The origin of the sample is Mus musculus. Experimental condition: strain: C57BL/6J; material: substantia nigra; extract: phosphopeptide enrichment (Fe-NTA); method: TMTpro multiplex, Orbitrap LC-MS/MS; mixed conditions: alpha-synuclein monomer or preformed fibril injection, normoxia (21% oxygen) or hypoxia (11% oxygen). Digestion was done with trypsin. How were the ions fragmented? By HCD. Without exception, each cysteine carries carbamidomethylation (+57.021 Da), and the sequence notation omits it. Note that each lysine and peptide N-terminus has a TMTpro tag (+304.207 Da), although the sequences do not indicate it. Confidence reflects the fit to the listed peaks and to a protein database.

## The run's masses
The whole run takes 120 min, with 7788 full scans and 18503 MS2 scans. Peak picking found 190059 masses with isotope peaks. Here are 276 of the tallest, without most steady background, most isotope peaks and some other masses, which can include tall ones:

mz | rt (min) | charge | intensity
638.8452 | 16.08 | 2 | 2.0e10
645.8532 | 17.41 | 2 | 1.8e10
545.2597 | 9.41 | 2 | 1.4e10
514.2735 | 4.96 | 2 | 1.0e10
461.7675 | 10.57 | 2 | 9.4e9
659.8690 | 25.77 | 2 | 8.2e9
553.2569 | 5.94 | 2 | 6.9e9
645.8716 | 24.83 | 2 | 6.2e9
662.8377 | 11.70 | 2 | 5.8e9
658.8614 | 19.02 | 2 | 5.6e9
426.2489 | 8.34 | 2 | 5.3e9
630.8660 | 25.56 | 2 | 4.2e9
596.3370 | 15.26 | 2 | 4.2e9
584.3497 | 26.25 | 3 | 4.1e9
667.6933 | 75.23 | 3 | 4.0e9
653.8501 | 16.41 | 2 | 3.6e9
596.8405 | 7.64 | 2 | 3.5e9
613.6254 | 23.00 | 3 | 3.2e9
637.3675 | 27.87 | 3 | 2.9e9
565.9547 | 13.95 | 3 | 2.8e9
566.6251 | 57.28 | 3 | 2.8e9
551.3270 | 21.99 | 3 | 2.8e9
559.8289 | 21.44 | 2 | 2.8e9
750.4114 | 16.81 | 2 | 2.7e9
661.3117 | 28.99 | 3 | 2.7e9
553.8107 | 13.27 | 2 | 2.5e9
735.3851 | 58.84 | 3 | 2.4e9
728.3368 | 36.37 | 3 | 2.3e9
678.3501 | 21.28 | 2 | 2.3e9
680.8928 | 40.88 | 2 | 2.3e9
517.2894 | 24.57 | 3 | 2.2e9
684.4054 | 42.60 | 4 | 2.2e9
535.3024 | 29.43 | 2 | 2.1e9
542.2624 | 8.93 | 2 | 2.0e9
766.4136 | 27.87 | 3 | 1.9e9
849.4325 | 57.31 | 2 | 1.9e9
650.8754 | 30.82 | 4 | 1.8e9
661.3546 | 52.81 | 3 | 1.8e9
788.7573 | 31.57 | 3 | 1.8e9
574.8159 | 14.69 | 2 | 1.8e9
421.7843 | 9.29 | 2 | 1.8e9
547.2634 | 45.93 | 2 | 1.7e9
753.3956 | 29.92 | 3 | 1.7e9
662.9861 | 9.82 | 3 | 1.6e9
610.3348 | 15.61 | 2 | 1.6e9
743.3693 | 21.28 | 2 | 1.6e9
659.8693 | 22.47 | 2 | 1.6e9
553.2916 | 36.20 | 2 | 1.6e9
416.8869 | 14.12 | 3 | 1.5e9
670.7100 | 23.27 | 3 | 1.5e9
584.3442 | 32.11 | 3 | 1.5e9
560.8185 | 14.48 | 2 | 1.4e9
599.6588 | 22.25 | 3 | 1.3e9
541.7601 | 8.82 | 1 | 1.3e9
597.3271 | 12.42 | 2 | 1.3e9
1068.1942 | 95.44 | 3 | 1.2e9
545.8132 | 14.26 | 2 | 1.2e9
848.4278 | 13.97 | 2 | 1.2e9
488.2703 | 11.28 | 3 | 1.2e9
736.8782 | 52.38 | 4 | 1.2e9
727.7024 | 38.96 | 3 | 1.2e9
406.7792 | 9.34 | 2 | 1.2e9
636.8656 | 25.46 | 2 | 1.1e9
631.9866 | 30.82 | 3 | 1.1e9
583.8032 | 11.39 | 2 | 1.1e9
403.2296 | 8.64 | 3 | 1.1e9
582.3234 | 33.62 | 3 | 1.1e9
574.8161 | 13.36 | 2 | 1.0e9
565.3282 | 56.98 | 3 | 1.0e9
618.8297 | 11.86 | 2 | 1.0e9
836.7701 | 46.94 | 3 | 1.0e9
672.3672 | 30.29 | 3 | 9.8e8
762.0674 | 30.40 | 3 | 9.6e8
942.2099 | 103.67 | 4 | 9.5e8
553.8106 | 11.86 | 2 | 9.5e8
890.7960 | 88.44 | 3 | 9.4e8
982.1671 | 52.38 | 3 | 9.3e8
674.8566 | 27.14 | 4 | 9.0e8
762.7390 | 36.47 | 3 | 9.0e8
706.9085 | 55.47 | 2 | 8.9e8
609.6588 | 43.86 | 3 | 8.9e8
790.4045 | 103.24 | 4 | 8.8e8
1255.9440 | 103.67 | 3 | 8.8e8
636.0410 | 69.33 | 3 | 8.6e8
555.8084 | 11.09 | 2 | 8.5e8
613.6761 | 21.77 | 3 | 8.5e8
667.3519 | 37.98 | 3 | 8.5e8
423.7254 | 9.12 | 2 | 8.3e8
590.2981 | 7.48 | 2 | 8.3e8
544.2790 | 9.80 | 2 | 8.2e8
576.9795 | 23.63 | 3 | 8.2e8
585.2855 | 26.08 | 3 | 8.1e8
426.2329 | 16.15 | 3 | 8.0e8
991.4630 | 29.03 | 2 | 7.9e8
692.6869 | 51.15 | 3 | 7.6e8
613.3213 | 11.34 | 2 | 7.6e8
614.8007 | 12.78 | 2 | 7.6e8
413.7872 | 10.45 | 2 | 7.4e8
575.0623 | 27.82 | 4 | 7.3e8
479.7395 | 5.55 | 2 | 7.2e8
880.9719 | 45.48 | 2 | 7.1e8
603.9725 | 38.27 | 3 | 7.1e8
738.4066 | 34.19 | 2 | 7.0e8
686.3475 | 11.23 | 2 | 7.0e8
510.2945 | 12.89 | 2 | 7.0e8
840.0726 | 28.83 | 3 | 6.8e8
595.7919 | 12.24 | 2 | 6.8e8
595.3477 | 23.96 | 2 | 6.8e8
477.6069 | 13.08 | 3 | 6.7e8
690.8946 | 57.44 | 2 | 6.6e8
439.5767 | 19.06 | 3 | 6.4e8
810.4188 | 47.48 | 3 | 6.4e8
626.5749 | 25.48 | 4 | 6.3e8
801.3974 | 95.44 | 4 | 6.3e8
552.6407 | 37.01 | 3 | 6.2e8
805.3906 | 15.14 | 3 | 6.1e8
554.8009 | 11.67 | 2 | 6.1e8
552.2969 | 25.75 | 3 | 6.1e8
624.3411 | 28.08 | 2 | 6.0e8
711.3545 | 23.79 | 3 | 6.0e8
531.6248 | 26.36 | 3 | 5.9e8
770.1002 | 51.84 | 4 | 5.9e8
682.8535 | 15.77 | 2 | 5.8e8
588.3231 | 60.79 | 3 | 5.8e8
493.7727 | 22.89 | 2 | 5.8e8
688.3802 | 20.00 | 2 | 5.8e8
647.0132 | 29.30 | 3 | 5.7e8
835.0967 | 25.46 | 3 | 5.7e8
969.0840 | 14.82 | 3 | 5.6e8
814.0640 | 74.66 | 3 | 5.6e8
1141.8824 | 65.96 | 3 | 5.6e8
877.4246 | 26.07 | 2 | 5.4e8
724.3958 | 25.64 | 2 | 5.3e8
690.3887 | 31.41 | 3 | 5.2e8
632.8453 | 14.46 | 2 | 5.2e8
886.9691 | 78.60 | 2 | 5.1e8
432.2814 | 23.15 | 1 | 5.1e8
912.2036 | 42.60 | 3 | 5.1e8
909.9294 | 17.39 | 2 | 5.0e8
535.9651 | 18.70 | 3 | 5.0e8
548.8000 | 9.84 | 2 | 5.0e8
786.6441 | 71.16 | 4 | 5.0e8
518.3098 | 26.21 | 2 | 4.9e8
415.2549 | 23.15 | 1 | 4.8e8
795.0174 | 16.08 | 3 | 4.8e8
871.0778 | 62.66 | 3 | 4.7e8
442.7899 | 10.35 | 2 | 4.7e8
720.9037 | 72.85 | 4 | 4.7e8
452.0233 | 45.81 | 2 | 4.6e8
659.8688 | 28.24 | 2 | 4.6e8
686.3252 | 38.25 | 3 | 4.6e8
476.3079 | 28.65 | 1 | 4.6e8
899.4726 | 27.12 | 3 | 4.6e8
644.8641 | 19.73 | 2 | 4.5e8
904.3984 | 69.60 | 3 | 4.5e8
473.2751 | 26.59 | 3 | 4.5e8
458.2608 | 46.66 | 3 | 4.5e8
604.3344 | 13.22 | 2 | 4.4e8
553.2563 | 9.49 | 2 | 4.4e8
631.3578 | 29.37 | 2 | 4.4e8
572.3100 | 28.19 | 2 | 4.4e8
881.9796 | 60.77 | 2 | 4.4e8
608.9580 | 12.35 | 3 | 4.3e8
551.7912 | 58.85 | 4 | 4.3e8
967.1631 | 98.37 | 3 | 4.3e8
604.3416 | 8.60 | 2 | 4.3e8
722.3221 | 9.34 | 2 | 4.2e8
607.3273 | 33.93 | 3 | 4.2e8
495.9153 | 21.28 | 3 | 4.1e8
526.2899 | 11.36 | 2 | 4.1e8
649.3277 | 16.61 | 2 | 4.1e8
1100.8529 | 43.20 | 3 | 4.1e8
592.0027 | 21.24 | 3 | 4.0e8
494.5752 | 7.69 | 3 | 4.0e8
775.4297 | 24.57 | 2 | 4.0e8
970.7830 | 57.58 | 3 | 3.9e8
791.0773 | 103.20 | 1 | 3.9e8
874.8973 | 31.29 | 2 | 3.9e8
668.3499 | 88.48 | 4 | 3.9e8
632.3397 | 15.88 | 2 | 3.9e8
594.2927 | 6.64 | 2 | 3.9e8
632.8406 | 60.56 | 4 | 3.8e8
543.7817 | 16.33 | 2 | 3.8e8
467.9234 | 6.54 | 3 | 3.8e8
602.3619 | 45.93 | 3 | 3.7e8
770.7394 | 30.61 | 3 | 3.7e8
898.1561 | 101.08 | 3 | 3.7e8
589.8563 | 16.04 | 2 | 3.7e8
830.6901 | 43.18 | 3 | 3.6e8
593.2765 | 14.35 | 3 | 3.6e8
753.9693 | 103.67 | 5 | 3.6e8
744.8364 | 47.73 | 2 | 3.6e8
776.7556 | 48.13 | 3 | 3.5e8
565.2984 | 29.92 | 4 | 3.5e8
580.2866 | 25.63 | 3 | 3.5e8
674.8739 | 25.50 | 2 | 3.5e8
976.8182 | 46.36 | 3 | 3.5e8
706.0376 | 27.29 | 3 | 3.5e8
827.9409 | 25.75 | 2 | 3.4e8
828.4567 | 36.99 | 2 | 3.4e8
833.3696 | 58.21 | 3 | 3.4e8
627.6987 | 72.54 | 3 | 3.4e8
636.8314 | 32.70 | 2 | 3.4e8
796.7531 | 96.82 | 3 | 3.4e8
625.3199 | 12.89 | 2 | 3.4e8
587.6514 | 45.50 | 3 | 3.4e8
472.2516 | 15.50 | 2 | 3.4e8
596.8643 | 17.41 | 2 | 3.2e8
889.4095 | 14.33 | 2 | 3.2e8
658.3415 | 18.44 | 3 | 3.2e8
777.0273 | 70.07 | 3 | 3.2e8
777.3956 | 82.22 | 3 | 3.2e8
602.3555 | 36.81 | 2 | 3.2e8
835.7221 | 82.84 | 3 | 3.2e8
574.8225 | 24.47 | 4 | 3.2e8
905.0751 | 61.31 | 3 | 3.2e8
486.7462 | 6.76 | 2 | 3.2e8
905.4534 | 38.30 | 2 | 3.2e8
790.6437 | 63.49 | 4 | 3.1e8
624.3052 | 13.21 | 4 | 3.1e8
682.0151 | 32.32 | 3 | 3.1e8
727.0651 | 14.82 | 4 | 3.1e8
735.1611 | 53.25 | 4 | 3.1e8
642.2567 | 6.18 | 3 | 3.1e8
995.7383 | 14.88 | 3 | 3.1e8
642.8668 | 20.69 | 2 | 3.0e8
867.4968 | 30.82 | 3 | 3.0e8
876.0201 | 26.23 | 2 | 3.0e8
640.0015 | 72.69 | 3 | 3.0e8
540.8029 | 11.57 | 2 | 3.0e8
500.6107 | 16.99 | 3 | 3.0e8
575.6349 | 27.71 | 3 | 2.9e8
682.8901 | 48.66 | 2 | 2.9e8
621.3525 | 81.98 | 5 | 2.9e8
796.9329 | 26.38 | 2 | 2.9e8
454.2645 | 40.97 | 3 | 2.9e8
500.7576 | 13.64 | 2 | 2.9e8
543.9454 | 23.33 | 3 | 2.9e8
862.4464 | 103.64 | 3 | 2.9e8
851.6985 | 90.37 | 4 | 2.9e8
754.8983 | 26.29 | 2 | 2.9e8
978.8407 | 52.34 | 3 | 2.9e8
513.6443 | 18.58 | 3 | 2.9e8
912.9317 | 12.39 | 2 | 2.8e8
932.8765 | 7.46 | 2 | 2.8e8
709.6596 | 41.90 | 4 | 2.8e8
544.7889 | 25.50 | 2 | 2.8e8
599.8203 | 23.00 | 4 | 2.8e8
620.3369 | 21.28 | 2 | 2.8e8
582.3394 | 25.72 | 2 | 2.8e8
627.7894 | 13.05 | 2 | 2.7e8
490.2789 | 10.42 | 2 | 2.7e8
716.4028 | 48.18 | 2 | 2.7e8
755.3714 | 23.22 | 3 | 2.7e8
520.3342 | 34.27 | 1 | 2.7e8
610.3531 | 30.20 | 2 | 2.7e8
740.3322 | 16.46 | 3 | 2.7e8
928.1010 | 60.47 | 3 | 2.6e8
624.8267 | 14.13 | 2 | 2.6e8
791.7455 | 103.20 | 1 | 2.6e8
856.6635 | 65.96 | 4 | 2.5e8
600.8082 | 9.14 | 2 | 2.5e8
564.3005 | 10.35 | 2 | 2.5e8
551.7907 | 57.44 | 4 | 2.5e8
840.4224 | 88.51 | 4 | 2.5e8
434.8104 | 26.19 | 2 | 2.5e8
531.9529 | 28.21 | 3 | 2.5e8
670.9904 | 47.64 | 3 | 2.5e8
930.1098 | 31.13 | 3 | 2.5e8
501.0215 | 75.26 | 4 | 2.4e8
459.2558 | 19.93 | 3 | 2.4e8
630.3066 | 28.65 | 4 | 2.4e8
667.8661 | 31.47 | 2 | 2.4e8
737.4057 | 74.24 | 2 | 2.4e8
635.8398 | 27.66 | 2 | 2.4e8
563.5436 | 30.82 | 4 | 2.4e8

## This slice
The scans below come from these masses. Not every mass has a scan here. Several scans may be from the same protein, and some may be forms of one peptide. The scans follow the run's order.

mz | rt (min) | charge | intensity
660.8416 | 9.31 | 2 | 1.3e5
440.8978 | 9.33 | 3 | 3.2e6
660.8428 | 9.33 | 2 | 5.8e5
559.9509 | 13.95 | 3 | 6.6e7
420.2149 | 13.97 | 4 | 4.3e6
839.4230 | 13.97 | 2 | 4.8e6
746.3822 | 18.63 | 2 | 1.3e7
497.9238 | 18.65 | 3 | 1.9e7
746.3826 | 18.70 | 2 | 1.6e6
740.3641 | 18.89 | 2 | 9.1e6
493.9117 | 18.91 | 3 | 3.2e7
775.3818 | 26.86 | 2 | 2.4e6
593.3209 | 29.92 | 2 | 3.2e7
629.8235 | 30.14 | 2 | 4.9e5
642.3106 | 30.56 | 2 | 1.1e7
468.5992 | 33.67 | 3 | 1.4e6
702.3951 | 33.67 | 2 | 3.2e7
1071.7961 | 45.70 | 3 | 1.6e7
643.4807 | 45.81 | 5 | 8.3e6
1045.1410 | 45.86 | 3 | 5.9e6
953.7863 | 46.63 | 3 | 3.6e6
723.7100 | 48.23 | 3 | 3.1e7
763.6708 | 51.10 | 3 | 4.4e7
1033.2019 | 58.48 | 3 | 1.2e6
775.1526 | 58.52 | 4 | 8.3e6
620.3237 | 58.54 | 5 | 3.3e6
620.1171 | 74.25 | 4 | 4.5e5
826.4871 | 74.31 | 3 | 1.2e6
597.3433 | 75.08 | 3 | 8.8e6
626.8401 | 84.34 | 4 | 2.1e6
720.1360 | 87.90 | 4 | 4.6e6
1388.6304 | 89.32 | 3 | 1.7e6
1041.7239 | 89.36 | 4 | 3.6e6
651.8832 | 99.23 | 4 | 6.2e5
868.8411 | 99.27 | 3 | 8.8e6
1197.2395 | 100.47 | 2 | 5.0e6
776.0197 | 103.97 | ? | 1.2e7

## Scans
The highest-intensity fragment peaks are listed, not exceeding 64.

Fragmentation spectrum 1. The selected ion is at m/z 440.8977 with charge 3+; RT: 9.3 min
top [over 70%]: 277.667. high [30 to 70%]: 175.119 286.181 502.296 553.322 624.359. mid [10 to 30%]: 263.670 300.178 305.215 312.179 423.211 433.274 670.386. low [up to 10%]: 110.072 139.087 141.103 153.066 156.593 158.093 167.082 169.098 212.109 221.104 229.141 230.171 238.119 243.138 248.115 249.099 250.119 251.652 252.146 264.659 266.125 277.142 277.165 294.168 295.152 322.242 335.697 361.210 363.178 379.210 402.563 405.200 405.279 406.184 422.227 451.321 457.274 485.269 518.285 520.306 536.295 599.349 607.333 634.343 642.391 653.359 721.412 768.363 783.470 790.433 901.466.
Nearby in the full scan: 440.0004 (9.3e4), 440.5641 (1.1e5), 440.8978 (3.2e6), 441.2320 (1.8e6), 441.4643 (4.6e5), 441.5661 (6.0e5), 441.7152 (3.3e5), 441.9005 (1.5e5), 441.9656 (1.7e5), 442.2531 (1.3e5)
Assigned peaks:
175.119 → y1 +R
312.179 → y2 +H
156.593 → y2++
553.322 → y4 +LQ
277.165 → y4++
624.359 → y5 +A
721.412 → y6 +P
361.210 → y6++
433.274 → b1 +Q
768.363 → b4 +S[Phospho]PA
158.093 → y1-NH3
294.168 → y2-H2O
295.152 → y2-NH3
422.227 → y3-H2O
423.211 → y3-NH3
212.109 → y3-NH3++
536.295 → y4-NH3
607.333 → y5-NH3
790.433 → y7-H3PO4
502.296 → b2-H3PO4
599.349 → b3-H3PO4
670.386 → b4-H3PO4
783.470 → b5-H3PO4
405.279 → a1
141.103 → internal PA-CO
169.098 → internal PA
266.125 → internal QH
379.210 → internal LQH
110.072 → immonium H
305.215 → intact tag
Candidates, best first: {"QS[Phospho]PALQHR": 0.99}

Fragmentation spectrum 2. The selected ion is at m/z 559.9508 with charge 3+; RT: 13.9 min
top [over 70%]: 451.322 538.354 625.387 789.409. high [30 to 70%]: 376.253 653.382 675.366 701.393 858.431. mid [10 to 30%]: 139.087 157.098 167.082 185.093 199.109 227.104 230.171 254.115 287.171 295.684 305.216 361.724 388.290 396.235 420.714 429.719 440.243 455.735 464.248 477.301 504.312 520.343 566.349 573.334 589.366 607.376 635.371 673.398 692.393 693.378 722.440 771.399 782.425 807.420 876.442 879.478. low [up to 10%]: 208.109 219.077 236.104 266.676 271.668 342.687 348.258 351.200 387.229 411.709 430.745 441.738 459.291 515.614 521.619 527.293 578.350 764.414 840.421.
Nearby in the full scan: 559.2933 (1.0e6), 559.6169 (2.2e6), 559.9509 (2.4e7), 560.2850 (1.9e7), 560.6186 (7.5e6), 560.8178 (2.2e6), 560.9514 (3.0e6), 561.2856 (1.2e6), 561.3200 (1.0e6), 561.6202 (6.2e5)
Assigned peaks:
451.322 → y1 +K
566.349 → y2 +D
653.382 → y3 +S
782.425 → y4 +E
879.478 → y5 +P
440.243 → y5++
376.253 → b1 +A
504.312 → b2 +Q
635.371 → y3-H2O
764.414 → y4-H2O
573.334 → b3-H3PO4
701.393 → b4-H3PO4
348.258 → a1
527.293 → parent-H3PO4+++
305.216 → intact tag
Candidates, best first: {"AQS[Phospho]QPESDK": 0.99}

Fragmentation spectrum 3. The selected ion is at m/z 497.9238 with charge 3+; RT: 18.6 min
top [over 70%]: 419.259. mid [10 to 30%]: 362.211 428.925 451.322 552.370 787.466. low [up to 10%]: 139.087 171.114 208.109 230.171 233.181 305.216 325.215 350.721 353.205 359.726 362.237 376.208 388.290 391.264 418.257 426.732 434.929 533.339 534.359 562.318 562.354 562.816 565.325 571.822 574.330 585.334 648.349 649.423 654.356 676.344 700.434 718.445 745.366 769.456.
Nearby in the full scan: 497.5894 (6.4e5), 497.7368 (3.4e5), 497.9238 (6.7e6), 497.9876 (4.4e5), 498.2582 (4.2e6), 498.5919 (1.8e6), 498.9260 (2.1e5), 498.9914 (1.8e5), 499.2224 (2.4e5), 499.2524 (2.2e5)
Assigned peaks:
451.322 → y1 +K
552.370 → y2 +T
649.423 → y3 +P
325.215 → y3++
362.237 → b1 +G
419.259 → b2 +G
676.344 → b4 +PC
534.359 → y2-H2O
718.445 → y4-H3PO4
359.726 → y4-H3PO4++
745.366 → b5-H3PO4
391.264 → a2
648.349 → a4
305.216 → intact tag
Candidates, best first: {"GGPCS[Phospho]PTK": 0.99}

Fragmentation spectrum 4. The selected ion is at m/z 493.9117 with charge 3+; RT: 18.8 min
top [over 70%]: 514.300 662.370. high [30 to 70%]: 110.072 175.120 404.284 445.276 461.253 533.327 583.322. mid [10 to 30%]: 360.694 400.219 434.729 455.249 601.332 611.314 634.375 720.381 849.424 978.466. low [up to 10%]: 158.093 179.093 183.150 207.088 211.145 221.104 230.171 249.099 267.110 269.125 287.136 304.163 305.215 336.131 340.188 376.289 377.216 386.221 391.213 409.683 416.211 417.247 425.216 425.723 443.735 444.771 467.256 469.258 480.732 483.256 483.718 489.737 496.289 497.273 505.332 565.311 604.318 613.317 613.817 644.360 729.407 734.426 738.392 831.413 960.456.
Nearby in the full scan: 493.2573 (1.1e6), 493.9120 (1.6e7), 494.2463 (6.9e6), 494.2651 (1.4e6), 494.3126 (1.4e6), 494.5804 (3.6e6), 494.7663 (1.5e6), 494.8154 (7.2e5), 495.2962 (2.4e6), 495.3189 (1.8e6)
Assigned peaks:
175.120 → y1 +R
304.163 → y2 +E
417.247 → y3 +L
514.300 → y4 +P
409.683 → y6++ +HS[Phospho]
404.284 → b1 +V
533.327 → b2 +E
662.370 → b3 +E
400.219 → b4++ +H
483.718 → b5++ +S[Phospho]
158.093 → y1-NH3
287.136 → y2-NH3
496.289 → y4-H2O
497.273 → y4-NH3
583.322 → y5-H3PO4
720.381 → y6-H3PO4
360.694 → y6-H3PO4++
849.424 → y7-H3PO4
425.216 → y7-H3PO4++
978.466 → y8-H3PO4
489.737 → y8-H3PO4++
644.360 → b3-H2O
391.213 → b4-H2O++
434.729 → b5-H3PO4++
483.256 → b6-H3PO4++
604.318 → b8-H3PO4++
376.289 → a1
505.332 → a2
634.375 → a3
461.253 → parent-H3PO4+++
183.150 → internal PL-CO
211.145 → internal PL
249.099 → internal EH-H2O
267.110 → internal EH
340.188 → internal PLE
110.072 → immonium H
305.215 → intact tag
Candidates, best first: {"VEEHS[Phospho]PLER": 0.99}

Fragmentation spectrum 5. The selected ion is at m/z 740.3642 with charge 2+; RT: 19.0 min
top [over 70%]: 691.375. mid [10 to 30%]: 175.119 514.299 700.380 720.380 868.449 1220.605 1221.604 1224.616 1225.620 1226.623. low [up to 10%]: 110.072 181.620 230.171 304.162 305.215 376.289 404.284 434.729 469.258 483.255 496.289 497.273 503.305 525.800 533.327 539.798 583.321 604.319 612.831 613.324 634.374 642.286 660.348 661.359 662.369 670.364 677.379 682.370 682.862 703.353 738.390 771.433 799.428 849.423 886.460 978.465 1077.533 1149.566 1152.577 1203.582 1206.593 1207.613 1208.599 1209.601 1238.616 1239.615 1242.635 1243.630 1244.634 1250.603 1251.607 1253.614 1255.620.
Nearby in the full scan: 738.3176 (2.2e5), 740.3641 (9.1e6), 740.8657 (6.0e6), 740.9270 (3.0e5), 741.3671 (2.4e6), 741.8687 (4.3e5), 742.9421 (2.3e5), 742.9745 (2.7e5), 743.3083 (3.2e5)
The same neutral mass as scan 4, in a different charge state and at about the same time. The peaks in common include that scan's b1, b2, b3, y1, y2 and y4.
Assigned peaks:
175.119 → y1 +R
304.162 → y2 +E
514.299 → y4 +PL
404.284 → b1 +V
533.327 → b2 +E
662.369 → b3 +E
799.428 → b4 +H
496.289 → y4-H2O
497.273 → y4-NH3
583.321 → y5-H3PO4
720.380 → y6-H3PO4
849.423 → y7-H3PO4
978.465 → y8-H3PO4
868.449 → b5-H3PO4
434.729 → b5-H3PO4++
483.255 → b6-H3PO4++
539.798 → b7-H3PO4++
604.319 → b8-H3PO4++
376.289 → a1
634.374 → a3
771.433 → a4
691.375 → parent-H3PO4++
110.072 → immonium H
305.215 → intact tag
Candidates, best first: {"VEEHS[Phospho]PLER": 0.99}

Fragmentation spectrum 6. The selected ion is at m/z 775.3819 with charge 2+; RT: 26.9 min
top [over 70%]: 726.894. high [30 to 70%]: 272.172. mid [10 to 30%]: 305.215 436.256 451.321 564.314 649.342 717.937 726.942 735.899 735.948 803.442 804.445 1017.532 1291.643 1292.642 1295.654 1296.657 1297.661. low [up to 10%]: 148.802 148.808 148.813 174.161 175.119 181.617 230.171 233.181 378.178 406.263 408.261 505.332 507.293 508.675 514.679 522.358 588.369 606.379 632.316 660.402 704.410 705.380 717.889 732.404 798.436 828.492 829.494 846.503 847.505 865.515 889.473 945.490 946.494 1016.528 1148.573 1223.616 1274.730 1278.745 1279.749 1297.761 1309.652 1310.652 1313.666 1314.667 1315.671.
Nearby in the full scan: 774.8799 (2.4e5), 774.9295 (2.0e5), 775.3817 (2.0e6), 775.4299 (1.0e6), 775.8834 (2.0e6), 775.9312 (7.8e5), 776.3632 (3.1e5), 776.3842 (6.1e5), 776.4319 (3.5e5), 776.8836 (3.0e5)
Assigned peaks:
175.119 → y1 +R
272.172 → y2 +P
436.256 → b1 +M
507.293 → b2 +A
564.314 → b3 +G
732.404 → b5 +PA
803.442 → b6 +A
649.342 → y7-H3PO4
945.490 → y11-H3PO4
1016.528 → y12-H3PO4
408.261 → a1
704.410 → a5
305.215 → intact tag
Candidates, best first: {"MAGPAAPPGGS[Phospho]PR": 0.99}

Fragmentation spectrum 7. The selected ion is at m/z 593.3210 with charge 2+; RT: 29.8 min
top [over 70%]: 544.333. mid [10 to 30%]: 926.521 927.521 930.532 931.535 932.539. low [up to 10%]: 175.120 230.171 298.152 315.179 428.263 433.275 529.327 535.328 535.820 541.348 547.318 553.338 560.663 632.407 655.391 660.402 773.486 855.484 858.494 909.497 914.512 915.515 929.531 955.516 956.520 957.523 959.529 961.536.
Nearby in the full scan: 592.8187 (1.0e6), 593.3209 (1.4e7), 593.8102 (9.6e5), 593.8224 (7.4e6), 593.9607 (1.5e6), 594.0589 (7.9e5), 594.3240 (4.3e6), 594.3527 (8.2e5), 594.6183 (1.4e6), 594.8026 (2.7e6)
Assigned peaks:
175.120 → y1 +R
433.275 → b1 +Q
547.318 → b2 +N
660.402 → b3 +L
773.486 → b4 +L
315.179 → y3-H3PO4
428.263 → y4-H3PO4
541.348 → y5-H3PO4
655.391 → y6-H3PO4
632.407 → a3
544.333 → parent-H3PO4++
Candidates, best first: {"QNLLAS[Phospho]R": 0.90, "QNIIAS[Phospho]R": 0.05}

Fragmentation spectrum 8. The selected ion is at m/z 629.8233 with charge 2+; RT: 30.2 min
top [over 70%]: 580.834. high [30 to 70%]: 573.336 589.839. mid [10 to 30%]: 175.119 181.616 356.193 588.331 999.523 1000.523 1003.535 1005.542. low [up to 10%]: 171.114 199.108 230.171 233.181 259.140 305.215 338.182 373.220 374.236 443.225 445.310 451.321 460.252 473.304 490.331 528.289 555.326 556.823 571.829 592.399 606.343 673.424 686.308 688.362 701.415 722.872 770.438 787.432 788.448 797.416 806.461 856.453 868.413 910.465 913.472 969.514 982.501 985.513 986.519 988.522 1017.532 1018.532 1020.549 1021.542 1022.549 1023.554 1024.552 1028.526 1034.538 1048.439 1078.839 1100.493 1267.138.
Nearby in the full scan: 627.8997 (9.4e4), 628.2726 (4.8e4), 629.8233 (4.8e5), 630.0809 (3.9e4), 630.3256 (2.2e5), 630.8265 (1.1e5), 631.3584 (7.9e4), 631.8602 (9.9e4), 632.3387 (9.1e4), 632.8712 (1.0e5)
Assigned peaks:
175.119 → y1 +R
373.220 → y3 +PT
460.252 → y4 +S
573.336 → y5 +I
688.362 → y6 +D
787.432 → y7 +V
686.308 → b3 +S[Phospho]VD
259.140 → y2-NH3
356.193 → y3-NH3
443.225 → y4-NH3
555.326 → y5-H2O
473.304 → b2-H3PO4
588.331 → b3-H3PO4
701.415 → b4-H3PO4
788.448 → b5-H3PO4
868.413 → b5-H2O
580.834 → parent-H3PO4++
171.114 → internal PT-CO
199.108 → internal PT
305.215 → intact tag
Candidates, best first: {"S[Phospho]VDISPTR": 0.99}

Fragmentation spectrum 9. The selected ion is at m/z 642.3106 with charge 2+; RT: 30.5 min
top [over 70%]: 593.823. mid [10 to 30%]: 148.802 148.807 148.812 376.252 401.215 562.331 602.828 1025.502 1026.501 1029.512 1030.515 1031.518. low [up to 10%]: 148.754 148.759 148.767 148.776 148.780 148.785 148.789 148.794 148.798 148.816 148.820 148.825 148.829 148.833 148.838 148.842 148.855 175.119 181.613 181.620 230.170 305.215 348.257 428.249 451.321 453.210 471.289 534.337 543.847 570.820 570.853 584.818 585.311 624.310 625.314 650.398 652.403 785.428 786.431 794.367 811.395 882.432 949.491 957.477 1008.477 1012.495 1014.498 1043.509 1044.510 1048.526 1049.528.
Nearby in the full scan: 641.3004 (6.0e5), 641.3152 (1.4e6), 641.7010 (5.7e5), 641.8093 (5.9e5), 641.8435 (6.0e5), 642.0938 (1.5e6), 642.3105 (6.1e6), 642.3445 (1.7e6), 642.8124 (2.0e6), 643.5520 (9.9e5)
Assigned peaks:
175.119 → y1 +R
401.215 → y3 +PE
376.252 → b1 +A
562.331 → b2 +W
624.310 → y6-H3PO4
785.428 → b5-H3PO4
348.257 → a1
534.337 → a2
305.215 → intact tag
Candidates, best first: {"AWPGS[Phospho]PER": 0.90}

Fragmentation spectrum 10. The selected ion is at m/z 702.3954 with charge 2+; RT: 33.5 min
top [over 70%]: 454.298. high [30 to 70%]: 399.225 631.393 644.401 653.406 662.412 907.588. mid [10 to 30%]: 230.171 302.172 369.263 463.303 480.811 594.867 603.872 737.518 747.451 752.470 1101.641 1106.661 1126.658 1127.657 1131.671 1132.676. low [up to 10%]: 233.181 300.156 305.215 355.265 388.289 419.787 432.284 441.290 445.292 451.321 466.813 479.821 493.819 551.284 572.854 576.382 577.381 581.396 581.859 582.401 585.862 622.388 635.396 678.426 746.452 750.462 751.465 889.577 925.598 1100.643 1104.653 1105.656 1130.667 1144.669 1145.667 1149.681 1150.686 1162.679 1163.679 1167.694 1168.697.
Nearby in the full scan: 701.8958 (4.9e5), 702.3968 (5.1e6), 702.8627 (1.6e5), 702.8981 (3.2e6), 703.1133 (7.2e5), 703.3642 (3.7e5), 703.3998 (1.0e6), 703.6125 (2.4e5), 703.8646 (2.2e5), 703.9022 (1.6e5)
Assigned peaks:
302.172 → y3 +PSV
399.225 → y4 +P
737.518 → b1 +K
907.588 → b3-H3PO4
594.867 → b6-H3PO4++
653.406 → parent-H3PO4++
305.215 → intact tag
Candidates, best first: {"KTS[Phospho]PPSV": 0.95}

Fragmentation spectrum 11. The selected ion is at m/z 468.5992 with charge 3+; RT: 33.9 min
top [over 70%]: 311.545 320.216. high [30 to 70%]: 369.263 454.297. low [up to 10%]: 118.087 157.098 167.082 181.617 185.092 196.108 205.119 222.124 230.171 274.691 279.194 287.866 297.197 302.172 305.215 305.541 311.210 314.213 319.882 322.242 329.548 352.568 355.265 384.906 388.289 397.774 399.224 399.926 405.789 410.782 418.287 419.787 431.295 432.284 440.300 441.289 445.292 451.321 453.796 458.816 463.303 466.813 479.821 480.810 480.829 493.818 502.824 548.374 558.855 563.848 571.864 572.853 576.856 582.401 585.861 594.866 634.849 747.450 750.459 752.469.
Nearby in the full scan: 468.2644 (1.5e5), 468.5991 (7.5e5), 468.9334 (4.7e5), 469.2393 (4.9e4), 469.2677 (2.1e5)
Assigned peaks:
118.087 → y1 +V
205.119 → y2 +S
302.172 → y3 +P
399.224 → y4 +P
369.263 → b1++ +K
419.787 → b2++ +T
410.782 → b2-H2O++
454.297 → b3-H3PO4++
502.824 → b4-H3PO4++
594.866 → b6-H3PO4++
634.849 → b6-H2O++
305.215 → intact tag
Candidates, best first: {"KTS[Phospho]PPSV": 0.95}

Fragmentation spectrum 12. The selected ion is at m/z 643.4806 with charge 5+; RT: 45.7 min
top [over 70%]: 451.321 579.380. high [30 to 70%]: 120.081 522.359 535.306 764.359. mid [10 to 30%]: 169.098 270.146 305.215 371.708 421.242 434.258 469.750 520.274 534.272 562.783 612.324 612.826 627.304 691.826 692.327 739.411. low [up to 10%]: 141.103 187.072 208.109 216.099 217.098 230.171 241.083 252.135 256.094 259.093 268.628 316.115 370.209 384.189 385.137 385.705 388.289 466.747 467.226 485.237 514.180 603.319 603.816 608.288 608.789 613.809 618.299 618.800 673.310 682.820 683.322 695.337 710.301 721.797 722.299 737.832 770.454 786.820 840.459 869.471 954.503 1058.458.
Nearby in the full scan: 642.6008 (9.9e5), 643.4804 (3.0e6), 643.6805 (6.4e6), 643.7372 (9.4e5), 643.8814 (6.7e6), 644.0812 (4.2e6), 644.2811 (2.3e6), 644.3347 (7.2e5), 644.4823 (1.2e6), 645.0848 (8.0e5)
Assigned peaks:
451.321 → y1 +K
522.359 → y2 +A
579.380 → y3 +G
739.411 → y4 +C
370.209 → y4++
840.459 → y5 +T
954.503 → y6 +N
612.324 → y9++ +PAT
434.258 → b1 +E
535.306 → b2 +T
695.337 → b3 +C
1058.458 → b6 +S[Phospho]PV
603.319 → y9-H2O++
603.816 → y9-NH3++
764.359 → b4-H3PO4
141.103 → internal PA-CO
169.098 → internal PA
187.072 → internal EG
216.099 → internal TN
241.083 → internal EE-H2O
252.135 → internal PAT-H2O
259.093 → internal EE
270.146 → internal PAT
316.115 → internal EGE
384.189 → internal PATN
485.237 → internal PATNT
120.081 → immonium F
305.215 → intact tag
612.826 → y9++ M+1
Candidates, best first: {"ETCS[Phospho]PVS[Phospho]EGEEFSSPATNTCGAK": 0.70, "ETCS[Phospho]PVSEGEEFSS[Phospho]PATNTCGAK": 0.20, "ETCS[Phospho]PVSEGEEFS[Phospho]SPATNTCGAK": 0.05}

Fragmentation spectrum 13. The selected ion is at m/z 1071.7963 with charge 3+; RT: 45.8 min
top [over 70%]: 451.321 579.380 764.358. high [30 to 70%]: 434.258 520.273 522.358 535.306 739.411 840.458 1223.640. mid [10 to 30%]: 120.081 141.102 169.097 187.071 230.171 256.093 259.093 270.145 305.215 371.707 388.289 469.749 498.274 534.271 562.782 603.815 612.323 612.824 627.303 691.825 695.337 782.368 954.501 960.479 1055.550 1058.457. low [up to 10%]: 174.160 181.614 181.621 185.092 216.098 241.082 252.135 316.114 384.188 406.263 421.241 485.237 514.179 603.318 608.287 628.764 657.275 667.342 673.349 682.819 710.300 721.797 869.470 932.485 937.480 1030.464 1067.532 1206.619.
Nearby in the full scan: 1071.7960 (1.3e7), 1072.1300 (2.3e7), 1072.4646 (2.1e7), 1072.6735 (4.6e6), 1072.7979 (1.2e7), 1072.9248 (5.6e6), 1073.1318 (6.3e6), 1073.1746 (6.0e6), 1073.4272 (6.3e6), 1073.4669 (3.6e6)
Assigned peaks:
451.321 → y1 +K
522.358 → y2 +A
579.380 → y3 +G
739.411 → y4 +C
840.458 → y5 +T
954.501 → y6 +N
1055.550 → y7 +T
1223.640 → y9 +PA
612.323 → y9++
434.258 → b1 +E
535.306 → b2 +T
695.337 → b3 +C
1058.457 → b6 +S[Phospho]PV
937.480 → y6-NH3
1206.619 → y9-NH3
603.318 → y9-H2O++
603.815 → y9-NH3++
764.358 → b4-H3PO4
960.479 → b6-H3PO4
406.263 → a1
667.342 → a3
1030.464 → a6
141.102 → internal PA-CO
169.097 → internal PA
185.092 → internal SP
187.071 → internal EG
216.098 → internal TN
241.082 → internal EE-H2O
252.135 → internal PAT-H2O
259.093 → internal EE
270.145 → internal PAT
316.114 → internal EGE
384.188 → internal PATN
485.237 → internal PATNT
120.081 → immonium F
305.215 → intact tag
612.824 → y9++ M+1
Candidates, best first: {"ETCS[Phospho]PVS[Phospho]EGEEFSSPATNTCGAK": 0.98}

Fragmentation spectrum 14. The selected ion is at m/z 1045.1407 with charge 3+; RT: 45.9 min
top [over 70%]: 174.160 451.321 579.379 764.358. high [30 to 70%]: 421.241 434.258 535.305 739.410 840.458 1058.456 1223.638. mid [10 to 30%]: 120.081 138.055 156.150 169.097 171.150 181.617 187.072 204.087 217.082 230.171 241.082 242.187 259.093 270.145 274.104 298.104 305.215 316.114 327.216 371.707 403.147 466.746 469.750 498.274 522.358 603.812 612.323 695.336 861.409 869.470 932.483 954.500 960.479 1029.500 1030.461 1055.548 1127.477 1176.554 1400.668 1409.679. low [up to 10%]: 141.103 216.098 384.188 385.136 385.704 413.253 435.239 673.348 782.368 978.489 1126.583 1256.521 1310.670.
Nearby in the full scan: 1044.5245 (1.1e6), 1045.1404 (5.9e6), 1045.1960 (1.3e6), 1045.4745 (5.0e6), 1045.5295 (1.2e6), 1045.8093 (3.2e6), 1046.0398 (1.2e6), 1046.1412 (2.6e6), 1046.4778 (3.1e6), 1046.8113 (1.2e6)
Compared with scan 13, the neutral mass is about 79.97 Da lighter. Recurring here: that scan's y2, y3, y4, y5, y6, y7, y9 and y9++.
Assigned peaks:
451.321 → y1 +K
522.358 → y2 +A
579.379 → y3 +G
739.410 → y4 +C
840.458 → y5 +T
954.500 → y6 +N
1055.548 → y7 +T
1126.583 → y8 +A
1223.638 → y9 +P
612.323 → y9++
1310.670 → y10 +S
434.258 → b1 +E
535.305 → b2 +T
695.336 → b3 +C
1058.456 → b6 +S[Phospho]PV
603.812 → y9-NH3++
764.358 → b4-H3PO4
861.409 → b5-H3PO4
960.479 → b6-H3PO4
1127.477 → b7-H2O
1176.554 → b8-H3PO4
1256.521 → b8-H2O
1030.461 → a6
141.103 → internal PA-CO
169.097 → internal PA
187.072 → internal EG
216.098 → internal TN
217.082 → internal SE
241.082 → internal EE-H2O
259.093 → internal EE
270.145 → internal PAT
274.104 → internal SEG
298.104 → internal EGE-H2O
316.114 → internal EGE
384.188 → internal PATN
403.147 → internal SEGE
120.081 → immonium F
305.215 → intact tag
Candidates, best first: {"ETCS[Phospho]PVSEGEEFSSPATNTCGAK": 0.80, "ETCSPVS[Phospho]EGEEFSSPATNTCGAK": 0.20}

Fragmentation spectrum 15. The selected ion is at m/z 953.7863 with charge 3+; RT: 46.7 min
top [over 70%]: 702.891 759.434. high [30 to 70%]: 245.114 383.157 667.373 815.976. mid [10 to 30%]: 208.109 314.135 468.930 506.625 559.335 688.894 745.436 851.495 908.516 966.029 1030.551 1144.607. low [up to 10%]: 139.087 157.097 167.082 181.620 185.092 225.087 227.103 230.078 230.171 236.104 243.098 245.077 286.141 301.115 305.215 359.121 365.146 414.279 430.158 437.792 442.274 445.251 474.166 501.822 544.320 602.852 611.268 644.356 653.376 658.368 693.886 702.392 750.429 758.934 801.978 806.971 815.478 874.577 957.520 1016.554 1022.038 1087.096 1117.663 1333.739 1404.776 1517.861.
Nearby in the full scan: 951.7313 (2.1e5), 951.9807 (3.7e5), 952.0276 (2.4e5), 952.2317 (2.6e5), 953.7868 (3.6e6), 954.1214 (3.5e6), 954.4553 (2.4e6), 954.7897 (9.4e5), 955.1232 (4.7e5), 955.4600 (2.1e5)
Assigned peaks:
245.114 → y2 +PE
442.274 → b1 +H
874.577 → b2 +K
437.792 → b2++
501.822 → b3++ +Q
1117.663 → b4 +N[Deamidated]
559.335 → b4++
602.852 → b5++ +S
1333.739 → b6 +E
667.373 → b6++
1404.776 → b7 +A
702.891 → b7++
1517.861 → b8 +L
759.434 → b8++
815.976 → b9++ +I
851.495 → b10++ +A
908.516 → b11++ +N
966.029 → b12++ +D
1030.551 → b13++ +E
1087.096 → b14++ +L
1144.607 → b15++ +D
227.103 → y2-H2O
314.135 → y3-H3PO4
474.166 → y4-H3PO4
658.368 → b6-H2O++
693.886 → b7-H2O++
750.429 → b8-H2O++
806.971 → b9-H2O++
957.520 → b12-NH3++
1022.038 → b13-NH3++
414.279 → a1
230.078 → internal ND
245.077 → internal DE
301.115 → internal AND
359.121 → internal NDE
430.158 → internal ANDE
305.215 → intact tag
Candidates, best first: {"HKQN[Deamidated]SEALIANDELDCS[Phospho]PE": 0.90}

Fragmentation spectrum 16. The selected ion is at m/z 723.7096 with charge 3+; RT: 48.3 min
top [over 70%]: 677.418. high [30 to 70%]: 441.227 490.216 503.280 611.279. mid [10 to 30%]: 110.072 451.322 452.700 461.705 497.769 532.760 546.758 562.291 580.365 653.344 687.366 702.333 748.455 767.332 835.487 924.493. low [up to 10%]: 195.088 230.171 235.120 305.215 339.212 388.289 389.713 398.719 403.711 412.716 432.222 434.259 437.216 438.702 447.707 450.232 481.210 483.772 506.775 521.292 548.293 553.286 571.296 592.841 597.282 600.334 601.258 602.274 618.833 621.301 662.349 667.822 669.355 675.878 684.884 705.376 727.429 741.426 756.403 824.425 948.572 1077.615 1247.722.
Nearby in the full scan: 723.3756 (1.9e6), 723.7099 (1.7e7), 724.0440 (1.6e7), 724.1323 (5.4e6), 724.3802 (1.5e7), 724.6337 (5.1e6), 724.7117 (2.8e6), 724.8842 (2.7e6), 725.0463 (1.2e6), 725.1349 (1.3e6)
Assigned peaks:
451.322 → y1 +K
580.365 → y2 +E
677.418 → y3 +P
339.212 → y3++
748.455 → y4 +A
835.487 → y5 +S
948.572 → y6 +L
1077.615 → y7 +E
1247.722 → y9 +GL
434.259 → b1 +E
601.258 → b2 +S[Phospho]
461.705 → b5++ +PSH
490.216 → b6++ +G
546.758 → b7++ +L
611.279 → b8++ +E
667.822 → b9++ +L
503.280 → b2-H3PO4
600.334 → b3-H3PO4
687.366 → b4-H3PO4
767.332 → b4-H2O
824.425 → b5-H3PO4
412.716 → b5-H3PO4++
452.700 → b5-H2O++
441.227 → b6-H3PO4++
481.210 → b6-H2O++
497.769 → b7-H3PO4++
562.291 → b8-H3PO4++
602.274 → b8-H2O++
618.833 → b9-H3PO4++
662.349 → b10-H3PO4++
702.333 → b10-H2O++
195.088 → internal HG
437.216 → internal HGLE
621.301 → internal PSHGLE
110.072 → immonium H
305.215 → intact tag
Candidates, best first: {"ES[Phospho]PSHGLELSAPEK": 0.95}

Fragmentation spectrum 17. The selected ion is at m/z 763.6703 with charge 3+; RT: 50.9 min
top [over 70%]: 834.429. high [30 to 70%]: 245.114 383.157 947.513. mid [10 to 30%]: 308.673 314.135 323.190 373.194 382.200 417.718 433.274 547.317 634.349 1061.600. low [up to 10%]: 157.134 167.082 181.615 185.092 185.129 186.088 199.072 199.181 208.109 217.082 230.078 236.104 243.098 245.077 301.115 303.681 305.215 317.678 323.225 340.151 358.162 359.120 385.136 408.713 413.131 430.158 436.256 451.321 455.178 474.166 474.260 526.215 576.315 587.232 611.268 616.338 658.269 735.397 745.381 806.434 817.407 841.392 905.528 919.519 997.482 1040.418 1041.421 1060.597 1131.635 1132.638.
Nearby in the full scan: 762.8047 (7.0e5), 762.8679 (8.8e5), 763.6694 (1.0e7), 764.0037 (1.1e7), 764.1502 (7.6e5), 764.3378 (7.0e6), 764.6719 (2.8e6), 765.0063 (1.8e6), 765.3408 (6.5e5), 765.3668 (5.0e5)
Compared with scan 15, this peptide measures about 570.35 Da lighter. Recurring here: that scan's y2. Moved by the same mass: scan 15's b4 to 547.317 (b2 here), b7 to 834.429 (b5 here), b8 to 947.513 (b6 here).
Assigned peaks:
245.114 → y2 +PE
433.274 → b1 +Q
547.317 → b2 +N
634.349 → b3 +S
834.429 → b5 +EA
947.513 → b6 +L
1060.597 → b7 +I
1131.635 → b8 +A
314.135 → y3-H3PO4
474.166 → y4-H3PO4
616.338 → b3-H2O
745.381 → b4-H2O
817.407 → b5-NH3
806.434 → a5
919.519 → a6
157.134 → internal AL-CO
185.129 → internal AL
186.088 → internal AN
199.072 → internal SE-H2O
217.082 → internal SE
230.078 → internal ND
245.077 → internal DE
301.115 → internal AND
340.151 → internal DEL-H2O
358.162 → internal DEL
359.120 → internal NDE
430.158 → internal ANDE
305.215 → intact tag
1061.600 → b7 M+1
1132.638 → b8 M+1
Candidates, best first: {"QNSEALIANDELDCS[Phospho]PE": 0.99}

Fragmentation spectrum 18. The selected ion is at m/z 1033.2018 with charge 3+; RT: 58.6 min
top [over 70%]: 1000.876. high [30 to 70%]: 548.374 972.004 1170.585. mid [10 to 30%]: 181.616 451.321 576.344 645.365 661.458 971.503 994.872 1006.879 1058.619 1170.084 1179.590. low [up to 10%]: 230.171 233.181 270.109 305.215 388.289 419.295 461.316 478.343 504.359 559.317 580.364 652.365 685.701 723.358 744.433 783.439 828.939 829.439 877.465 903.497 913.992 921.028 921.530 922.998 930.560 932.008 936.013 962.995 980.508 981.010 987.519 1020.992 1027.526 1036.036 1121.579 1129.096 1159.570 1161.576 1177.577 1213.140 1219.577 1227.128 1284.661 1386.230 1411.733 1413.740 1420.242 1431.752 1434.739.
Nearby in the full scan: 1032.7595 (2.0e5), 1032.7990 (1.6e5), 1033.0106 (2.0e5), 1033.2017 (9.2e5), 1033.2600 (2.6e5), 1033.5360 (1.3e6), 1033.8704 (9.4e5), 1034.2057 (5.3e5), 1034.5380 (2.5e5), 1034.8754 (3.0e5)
Assigned peaks:
451.321 → y1 +K
548.374 → y2 +P
661.458 → y3 +L
930.560 → y6 +PGD
1058.619 → y8 +AG
921.028 → y15++
461.316 → b1 +R
576.344 → b2 +D
559.317 → b2-NH3
645.365 → b3-H3PO4
744.433 → b4-H3PO4
987.519 → b7-H3PO4
1159.570 → b9-H3PO4
828.939 → b13-H3PO4++
913.992 → b15-H3PO4++
971.503 → b16-H3PO4++
1170.084 → b21-H3PO4++
1027.526 → parent-NH3+++
270.109 → internal PGD
305.215 → intact tag
829.439 → b13-H3PO4++ M+1
921.530 → y15++ M+1
972.004 → b16-H3PO4++ M+1
Candidates, best first: {"RDS[Phospho]VGGEGDREVLLGDAGPGDLPK": 0.99}

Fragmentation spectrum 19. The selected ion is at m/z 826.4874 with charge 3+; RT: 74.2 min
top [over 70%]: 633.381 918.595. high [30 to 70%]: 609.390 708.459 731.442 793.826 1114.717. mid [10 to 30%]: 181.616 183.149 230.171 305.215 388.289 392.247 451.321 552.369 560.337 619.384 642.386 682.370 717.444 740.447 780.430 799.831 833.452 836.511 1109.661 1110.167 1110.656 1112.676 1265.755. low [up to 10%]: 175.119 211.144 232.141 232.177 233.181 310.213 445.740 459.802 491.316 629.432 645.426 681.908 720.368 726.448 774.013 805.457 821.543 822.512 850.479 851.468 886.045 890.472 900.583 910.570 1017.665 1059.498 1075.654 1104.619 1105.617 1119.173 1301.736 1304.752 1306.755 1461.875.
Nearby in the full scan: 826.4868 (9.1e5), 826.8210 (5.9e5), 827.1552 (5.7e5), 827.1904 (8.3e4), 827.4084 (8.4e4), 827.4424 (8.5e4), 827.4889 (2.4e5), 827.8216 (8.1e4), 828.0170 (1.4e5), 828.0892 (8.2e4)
Assigned peaks:
451.321 → y1 +K
552.369 → y2 +T
609.390 → y3 +G
708.459 → y4 +V
821.543 → y5 +I
918.595 → y6 +P
459.802 → y6++
1017.665 → y7 +V
1114.717 → y8 +P
774.013 → y9++ +K
910.570 → y11++ +CL
392.247 → b1 +S
491.316 → b2 +V
682.370 → b6++
780.430 → b8++ +PV
900.583 → y6-H2O
560.337 → b3-H3PO4
720.368 → b4-H3PO4
833.452 → b5-H3PO4
1265.755 → b6-H3PO4
633.381 → b6-H3PO4++
681.908 → b7-H3PO4++
1461.875 → b8-H3PO4
731.442 → b8-H3PO4++
836.511 → b10-H3PO4++
886.045 → b11-H3PO4++
793.826 → parent-H3PO4+++
183.149 → internal PI-CO
211.144 → internal PI
310.213 → internal VPI
629.432 → internal KPV
305.215 → intact tag
Candidates, best first: {"SVS[Phospho]CLKPVPIVGTK": 0.99}

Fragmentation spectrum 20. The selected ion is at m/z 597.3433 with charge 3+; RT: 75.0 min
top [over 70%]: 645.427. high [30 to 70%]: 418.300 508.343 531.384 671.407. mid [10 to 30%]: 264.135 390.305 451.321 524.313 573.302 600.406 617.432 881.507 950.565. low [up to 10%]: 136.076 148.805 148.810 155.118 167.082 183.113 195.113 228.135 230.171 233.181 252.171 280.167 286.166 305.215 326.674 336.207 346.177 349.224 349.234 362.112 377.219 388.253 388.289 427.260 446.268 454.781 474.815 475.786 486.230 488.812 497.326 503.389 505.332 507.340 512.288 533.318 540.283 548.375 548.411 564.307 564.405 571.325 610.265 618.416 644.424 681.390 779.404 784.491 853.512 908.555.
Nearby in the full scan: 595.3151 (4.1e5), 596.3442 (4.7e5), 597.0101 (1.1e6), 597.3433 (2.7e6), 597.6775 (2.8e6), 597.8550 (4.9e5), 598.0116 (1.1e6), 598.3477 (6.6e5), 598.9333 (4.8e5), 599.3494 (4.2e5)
Assigned peaks:
451.321 → y1 +K
508.343 → y2 +G
671.407 → y3 +Y
336.207 → y3++
784.491 → y4 +L
573.302 → y7++ +PPS[Phospho]
418.300 → b1 +I
531.384 → b2 +L
645.427 → b3 +N
853.512 → y5-H3PO4
427.260 → y5-H3PO4++
950.565 → y6-H3PO4
475.786 → y6-H3PO4++
524.313 → y7-H3PO4++
908.555 → b6-H3PO4
390.305 → a1
503.389 → a2
617.432 → a3
195.113 → internal PP
228.135 → internal LN
362.112 → internal PPS[Phospho]
136.076 → immonium Y
305.215 → intact tag
Candidates, best first: {"ILNPPS[Phospho]LYGK": 0.99}

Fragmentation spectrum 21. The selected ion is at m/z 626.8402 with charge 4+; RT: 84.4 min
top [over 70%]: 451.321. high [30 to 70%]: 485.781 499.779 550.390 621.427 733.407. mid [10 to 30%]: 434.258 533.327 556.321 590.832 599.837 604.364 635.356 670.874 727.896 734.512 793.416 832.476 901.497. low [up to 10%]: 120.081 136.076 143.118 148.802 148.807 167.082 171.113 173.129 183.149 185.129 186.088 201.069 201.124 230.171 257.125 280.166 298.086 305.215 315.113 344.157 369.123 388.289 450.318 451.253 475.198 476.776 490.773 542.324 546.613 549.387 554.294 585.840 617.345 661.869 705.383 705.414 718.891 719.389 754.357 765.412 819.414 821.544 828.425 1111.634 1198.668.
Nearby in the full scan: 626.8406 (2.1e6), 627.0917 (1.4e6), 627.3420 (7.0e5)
Assigned peaks:
451.321 → y1 +K
550.390 → y2 +V
621.427 → y3 +A
734.512 → y4 +I
821.544 → y5 +S
434.258 → b1 +E
533.327 → b2 +V
604.364 → b3 +A
733.407 → b4 +E
832.476 → b5 +V
828.425 → y13-NH3++
901.497 → b6-H3PO4
1111.634 → b8-H3PO4
1198.668 → b9-H3PO4
705.414 → a4
143.118 → internal VA-CO
171.113 → internal VA
173.129 → internal LS-CO
185.129 → internal IA
186.088 → internal AN
201.124 → internal LS
257.125 → internal AAN
344.157 → internal SAAN
554.294 → internal PLSAAN
305.215 → intact tag
Candidates, best first: {"EVAEVS[Phospho]PLSAANMSIAVK": 0.99}

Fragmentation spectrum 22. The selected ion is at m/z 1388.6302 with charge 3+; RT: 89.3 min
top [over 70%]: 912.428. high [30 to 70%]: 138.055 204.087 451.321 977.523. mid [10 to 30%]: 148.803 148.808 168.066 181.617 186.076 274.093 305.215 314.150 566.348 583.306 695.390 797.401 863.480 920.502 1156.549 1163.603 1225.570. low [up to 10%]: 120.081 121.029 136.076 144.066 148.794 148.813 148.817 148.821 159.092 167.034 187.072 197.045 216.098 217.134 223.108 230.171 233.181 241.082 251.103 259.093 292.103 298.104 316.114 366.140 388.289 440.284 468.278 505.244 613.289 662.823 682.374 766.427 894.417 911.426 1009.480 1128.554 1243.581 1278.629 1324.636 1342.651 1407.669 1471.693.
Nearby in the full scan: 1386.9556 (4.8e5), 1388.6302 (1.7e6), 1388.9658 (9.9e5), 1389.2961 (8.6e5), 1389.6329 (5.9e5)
Assigned peaks:
451.321 → y1 +K
566.348 → y2 +D
695.390 → y3 +E
766.427 → y4 +A
863.480 → y5 +P
920.502 → y6 +G
977.523 → y7 +G
1163.603 → y8 +W
1278.629 → y9 +D
1407.669 → y10 +E
468.278 → b1 +Y
583.306 → b2 +D
682.374 → b3 +V
797.401 → b4 +D
912.428 → b5 +D
1009.480 → b6 +P
1156.549 → b7 +F
1243.581 → b8 +S
1342.651 → b9 +V
1471.693 → b10 +E
894.417 → b5-H2O
1225.570 → b8-H2O
1324.636 → b9-H2O
440.284 → a1
1128.554 → a7
187.072 → internal EG
216.098 → internal SQ
223.108 → internal SY-CO
241.082 → internal EE-H2O
251.103 → internal SY
259.093 → internal EE
298.104 → internal EEG-H2O
316.114 → internal EEG
120.081 → immonium F
136.076 → immonium Y
159.092 → immonium W
305.215 → intact tag
Candidates, best first: {"YDVDDPFSVEEGFSYATEGESQEDWGGPAEDK": 0.99}

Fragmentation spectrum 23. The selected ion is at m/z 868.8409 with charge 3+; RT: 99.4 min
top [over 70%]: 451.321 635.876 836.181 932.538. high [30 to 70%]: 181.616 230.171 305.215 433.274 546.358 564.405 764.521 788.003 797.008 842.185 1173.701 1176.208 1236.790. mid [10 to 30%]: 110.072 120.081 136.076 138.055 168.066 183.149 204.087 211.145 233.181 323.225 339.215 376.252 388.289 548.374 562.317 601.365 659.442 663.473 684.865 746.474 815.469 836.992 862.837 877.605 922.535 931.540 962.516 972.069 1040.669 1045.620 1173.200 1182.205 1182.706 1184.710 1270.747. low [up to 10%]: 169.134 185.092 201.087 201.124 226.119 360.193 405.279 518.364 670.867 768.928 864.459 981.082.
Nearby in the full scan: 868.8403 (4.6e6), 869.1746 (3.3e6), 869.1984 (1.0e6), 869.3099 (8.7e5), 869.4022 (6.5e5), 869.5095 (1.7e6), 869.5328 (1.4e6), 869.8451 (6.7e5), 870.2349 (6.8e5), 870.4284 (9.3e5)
Assigned peaks:
451.321 → y1 +K
564.405 → y2 +L
663.473 → y3 +V
764.521 → y4 +T
877.605 → y5 +L
1040.669 → y6 +Y
1236.790 → y8 +PV
836.992 → y11++ +LRS[Phospho]
433.274 → b1 +Q
546.358 → b2 +I
659.442 → b3 +L
746.474 → b4 +S
932.538 → b6 +AD
1045.620 → b7 +L
601.365 → b8++ +R
684.865 → b9++ +S[Phospho]
864.459 → b12++ +PVY
788.003 → y11-H3PO4++
1270.747 → b9-H3PO4
635.876 → b9-H3PO4++
815.469 → b12-H3PO4++
922.535 → b14-H3PO4++
962.516 → b14-H2O++
972.069 → b15-H3PO4++
405.279 → a1
518.364 → a2
836.181 → parent-H3PO4+++
862.837 → parent-H2O+++
201.124 → internal LS
360.193 → internal PVY
136.076 → immonium Y
305.215 → intact tag
Candidates, best first: {"QILSADLRS[Phospho]PVYLTVLK": 0.99}

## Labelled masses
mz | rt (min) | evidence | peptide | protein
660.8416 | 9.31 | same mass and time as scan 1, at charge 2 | QS[Phospho]PALQHR | Magi3
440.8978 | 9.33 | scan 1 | QS[Phospho]PALQHR | Magi3
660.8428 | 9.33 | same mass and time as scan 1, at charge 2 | QS[Phospho]PALQHR | Magi3
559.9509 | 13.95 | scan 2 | AQS[Phospho]QPESDK | Pitpnm3
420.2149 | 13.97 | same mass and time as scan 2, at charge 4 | AQS[Phospho]QPESDK | Pitpnm3
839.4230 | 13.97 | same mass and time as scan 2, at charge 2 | AQS[Phospho]QPESDK | Pitpnm3
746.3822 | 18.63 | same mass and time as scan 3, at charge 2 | GGPCS[Phospho]PTK | Magi3
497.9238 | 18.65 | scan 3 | GGPCS[Phospho]PTK | Magi3
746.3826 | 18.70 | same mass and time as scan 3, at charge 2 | GGPCS[Phospho]PTK | Magi3
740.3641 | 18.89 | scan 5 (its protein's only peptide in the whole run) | VEEHS[Phospho]PLER | Cacnb3 (rests on one peptide)
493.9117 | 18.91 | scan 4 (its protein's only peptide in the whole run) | VEEHS[Phospho]PLER | Cacnb3 (rests on one peptide)
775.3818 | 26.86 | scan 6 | MAGPAAPPGGS[Phospho]PR | Cacna1a
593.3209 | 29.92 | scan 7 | QNLLAS[Phospho]R | Cacna1a (or a close relative)
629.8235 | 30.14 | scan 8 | S[Phospho]VDISPTR | Frmd4a
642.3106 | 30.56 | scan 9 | AWPGS[Phospho]PER | Cacna1a
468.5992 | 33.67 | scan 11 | KTS[Phospho]PPSV | Npepps
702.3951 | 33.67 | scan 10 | KTS[Phospho]PPSV | Npepps
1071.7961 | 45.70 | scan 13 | ETCS[Phospho]PVS[Phospho]EGEEFSSPATNTCGAK | Slc7a14
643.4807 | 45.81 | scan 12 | ETCS[Phospho]PVS[Phospho]EGEEFSSPATNTCGAK (site uncertain) | Slc7a14
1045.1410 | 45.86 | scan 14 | ETCS[Phospho]PVSEGEEFSSPATNTCGAK (site uncertain) | Slc7a14
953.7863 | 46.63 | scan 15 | HKQN[Deamidated]SEALIANDELDCS[Phospho]PE | Slc7a14
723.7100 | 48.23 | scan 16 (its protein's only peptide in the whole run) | ES[Phospho]PSHGLELSAPEK | Acsbg1 (rests on one peptide)
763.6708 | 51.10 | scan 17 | QNSEALIANDELDCS[Phospho]PE | Slc7a14
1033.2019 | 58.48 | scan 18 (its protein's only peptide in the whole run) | RDS[Phospho]VGGEGDREVLLGDAGPGDLPK | Slc33a1 (rests on one peptide)
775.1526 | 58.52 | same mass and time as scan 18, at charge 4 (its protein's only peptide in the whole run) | RDS[Phospho]VGGEGDREVLLGDAGPGDLPK | Slc33a1 (rests on one peptide)
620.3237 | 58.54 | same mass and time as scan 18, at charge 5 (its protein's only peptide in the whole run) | RDS[Phospho]VGGEGDREVLLGDAGPGDLPK | Slc33a1 (rests on one peptide)
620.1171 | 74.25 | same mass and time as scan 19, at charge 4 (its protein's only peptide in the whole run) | SVS[Phospho]CLKPVPIVGTK | Sccpdh (rests on one peptide)
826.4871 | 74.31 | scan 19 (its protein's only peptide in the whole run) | SVS[Phospho]CLKPVPIVGTK | Sccpdh (rests on one peptide)
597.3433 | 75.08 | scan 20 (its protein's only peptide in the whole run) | ILNPPS[Phospho]LYGK | Htr1d (rests on one peptide)
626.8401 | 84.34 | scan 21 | EVAEVS[Phospho]PLSAANMSIAVK | Cacna1a
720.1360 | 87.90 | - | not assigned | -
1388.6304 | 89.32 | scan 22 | YDVDDPFSVEEGFSYATEGESQEDWGGPAEDK | Slc7a14
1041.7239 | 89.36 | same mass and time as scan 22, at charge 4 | YDVDDPFSVEEGFSYATEGESQEDWGGPAEDK | Slc7a14
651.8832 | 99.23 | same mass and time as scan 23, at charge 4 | QILSADLRS[Phospho]PVYLTVLK | Npepps
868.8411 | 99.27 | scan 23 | QILSADLRS[Phospho]PVYLTVLK | Npepps
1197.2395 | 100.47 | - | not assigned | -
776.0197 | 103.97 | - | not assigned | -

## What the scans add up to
- Scans 1 and 3: 2 peptides of Membrane-associated guanylate kinase, WW and PDZ domain-containing protein 3 (Magi3, Q9EQJ9). These scans cover residues 658-665 and 953-960 of its 1476 residues.
- Scans 6, 7, 9 and 21: 4 peptides of Voltage-dependent P/Q-type calcium channel subunit alpha-1A (Cacna1a, P97445). These scans cover residues 747-764, 787-793, 863-870 and 2263-2275 of its 2368 residues. 1 of the peptides could also come from a close relative.
- Scans 10, 11 and 23: 2 peptides of Puromycin-sensitive aminopeptidase (Npepps, Q11011). These scans cover residues 738-754 and 914-920 of its 920 residues.
- Scans 12, 13, 14, 15, 17 and 22: 4 peptides of Solute carrier family 7 member 14 (Slc7a14, Q8BXR1). These scans cover residues 462-484, 696-727 and 753-771 of its 771 residues.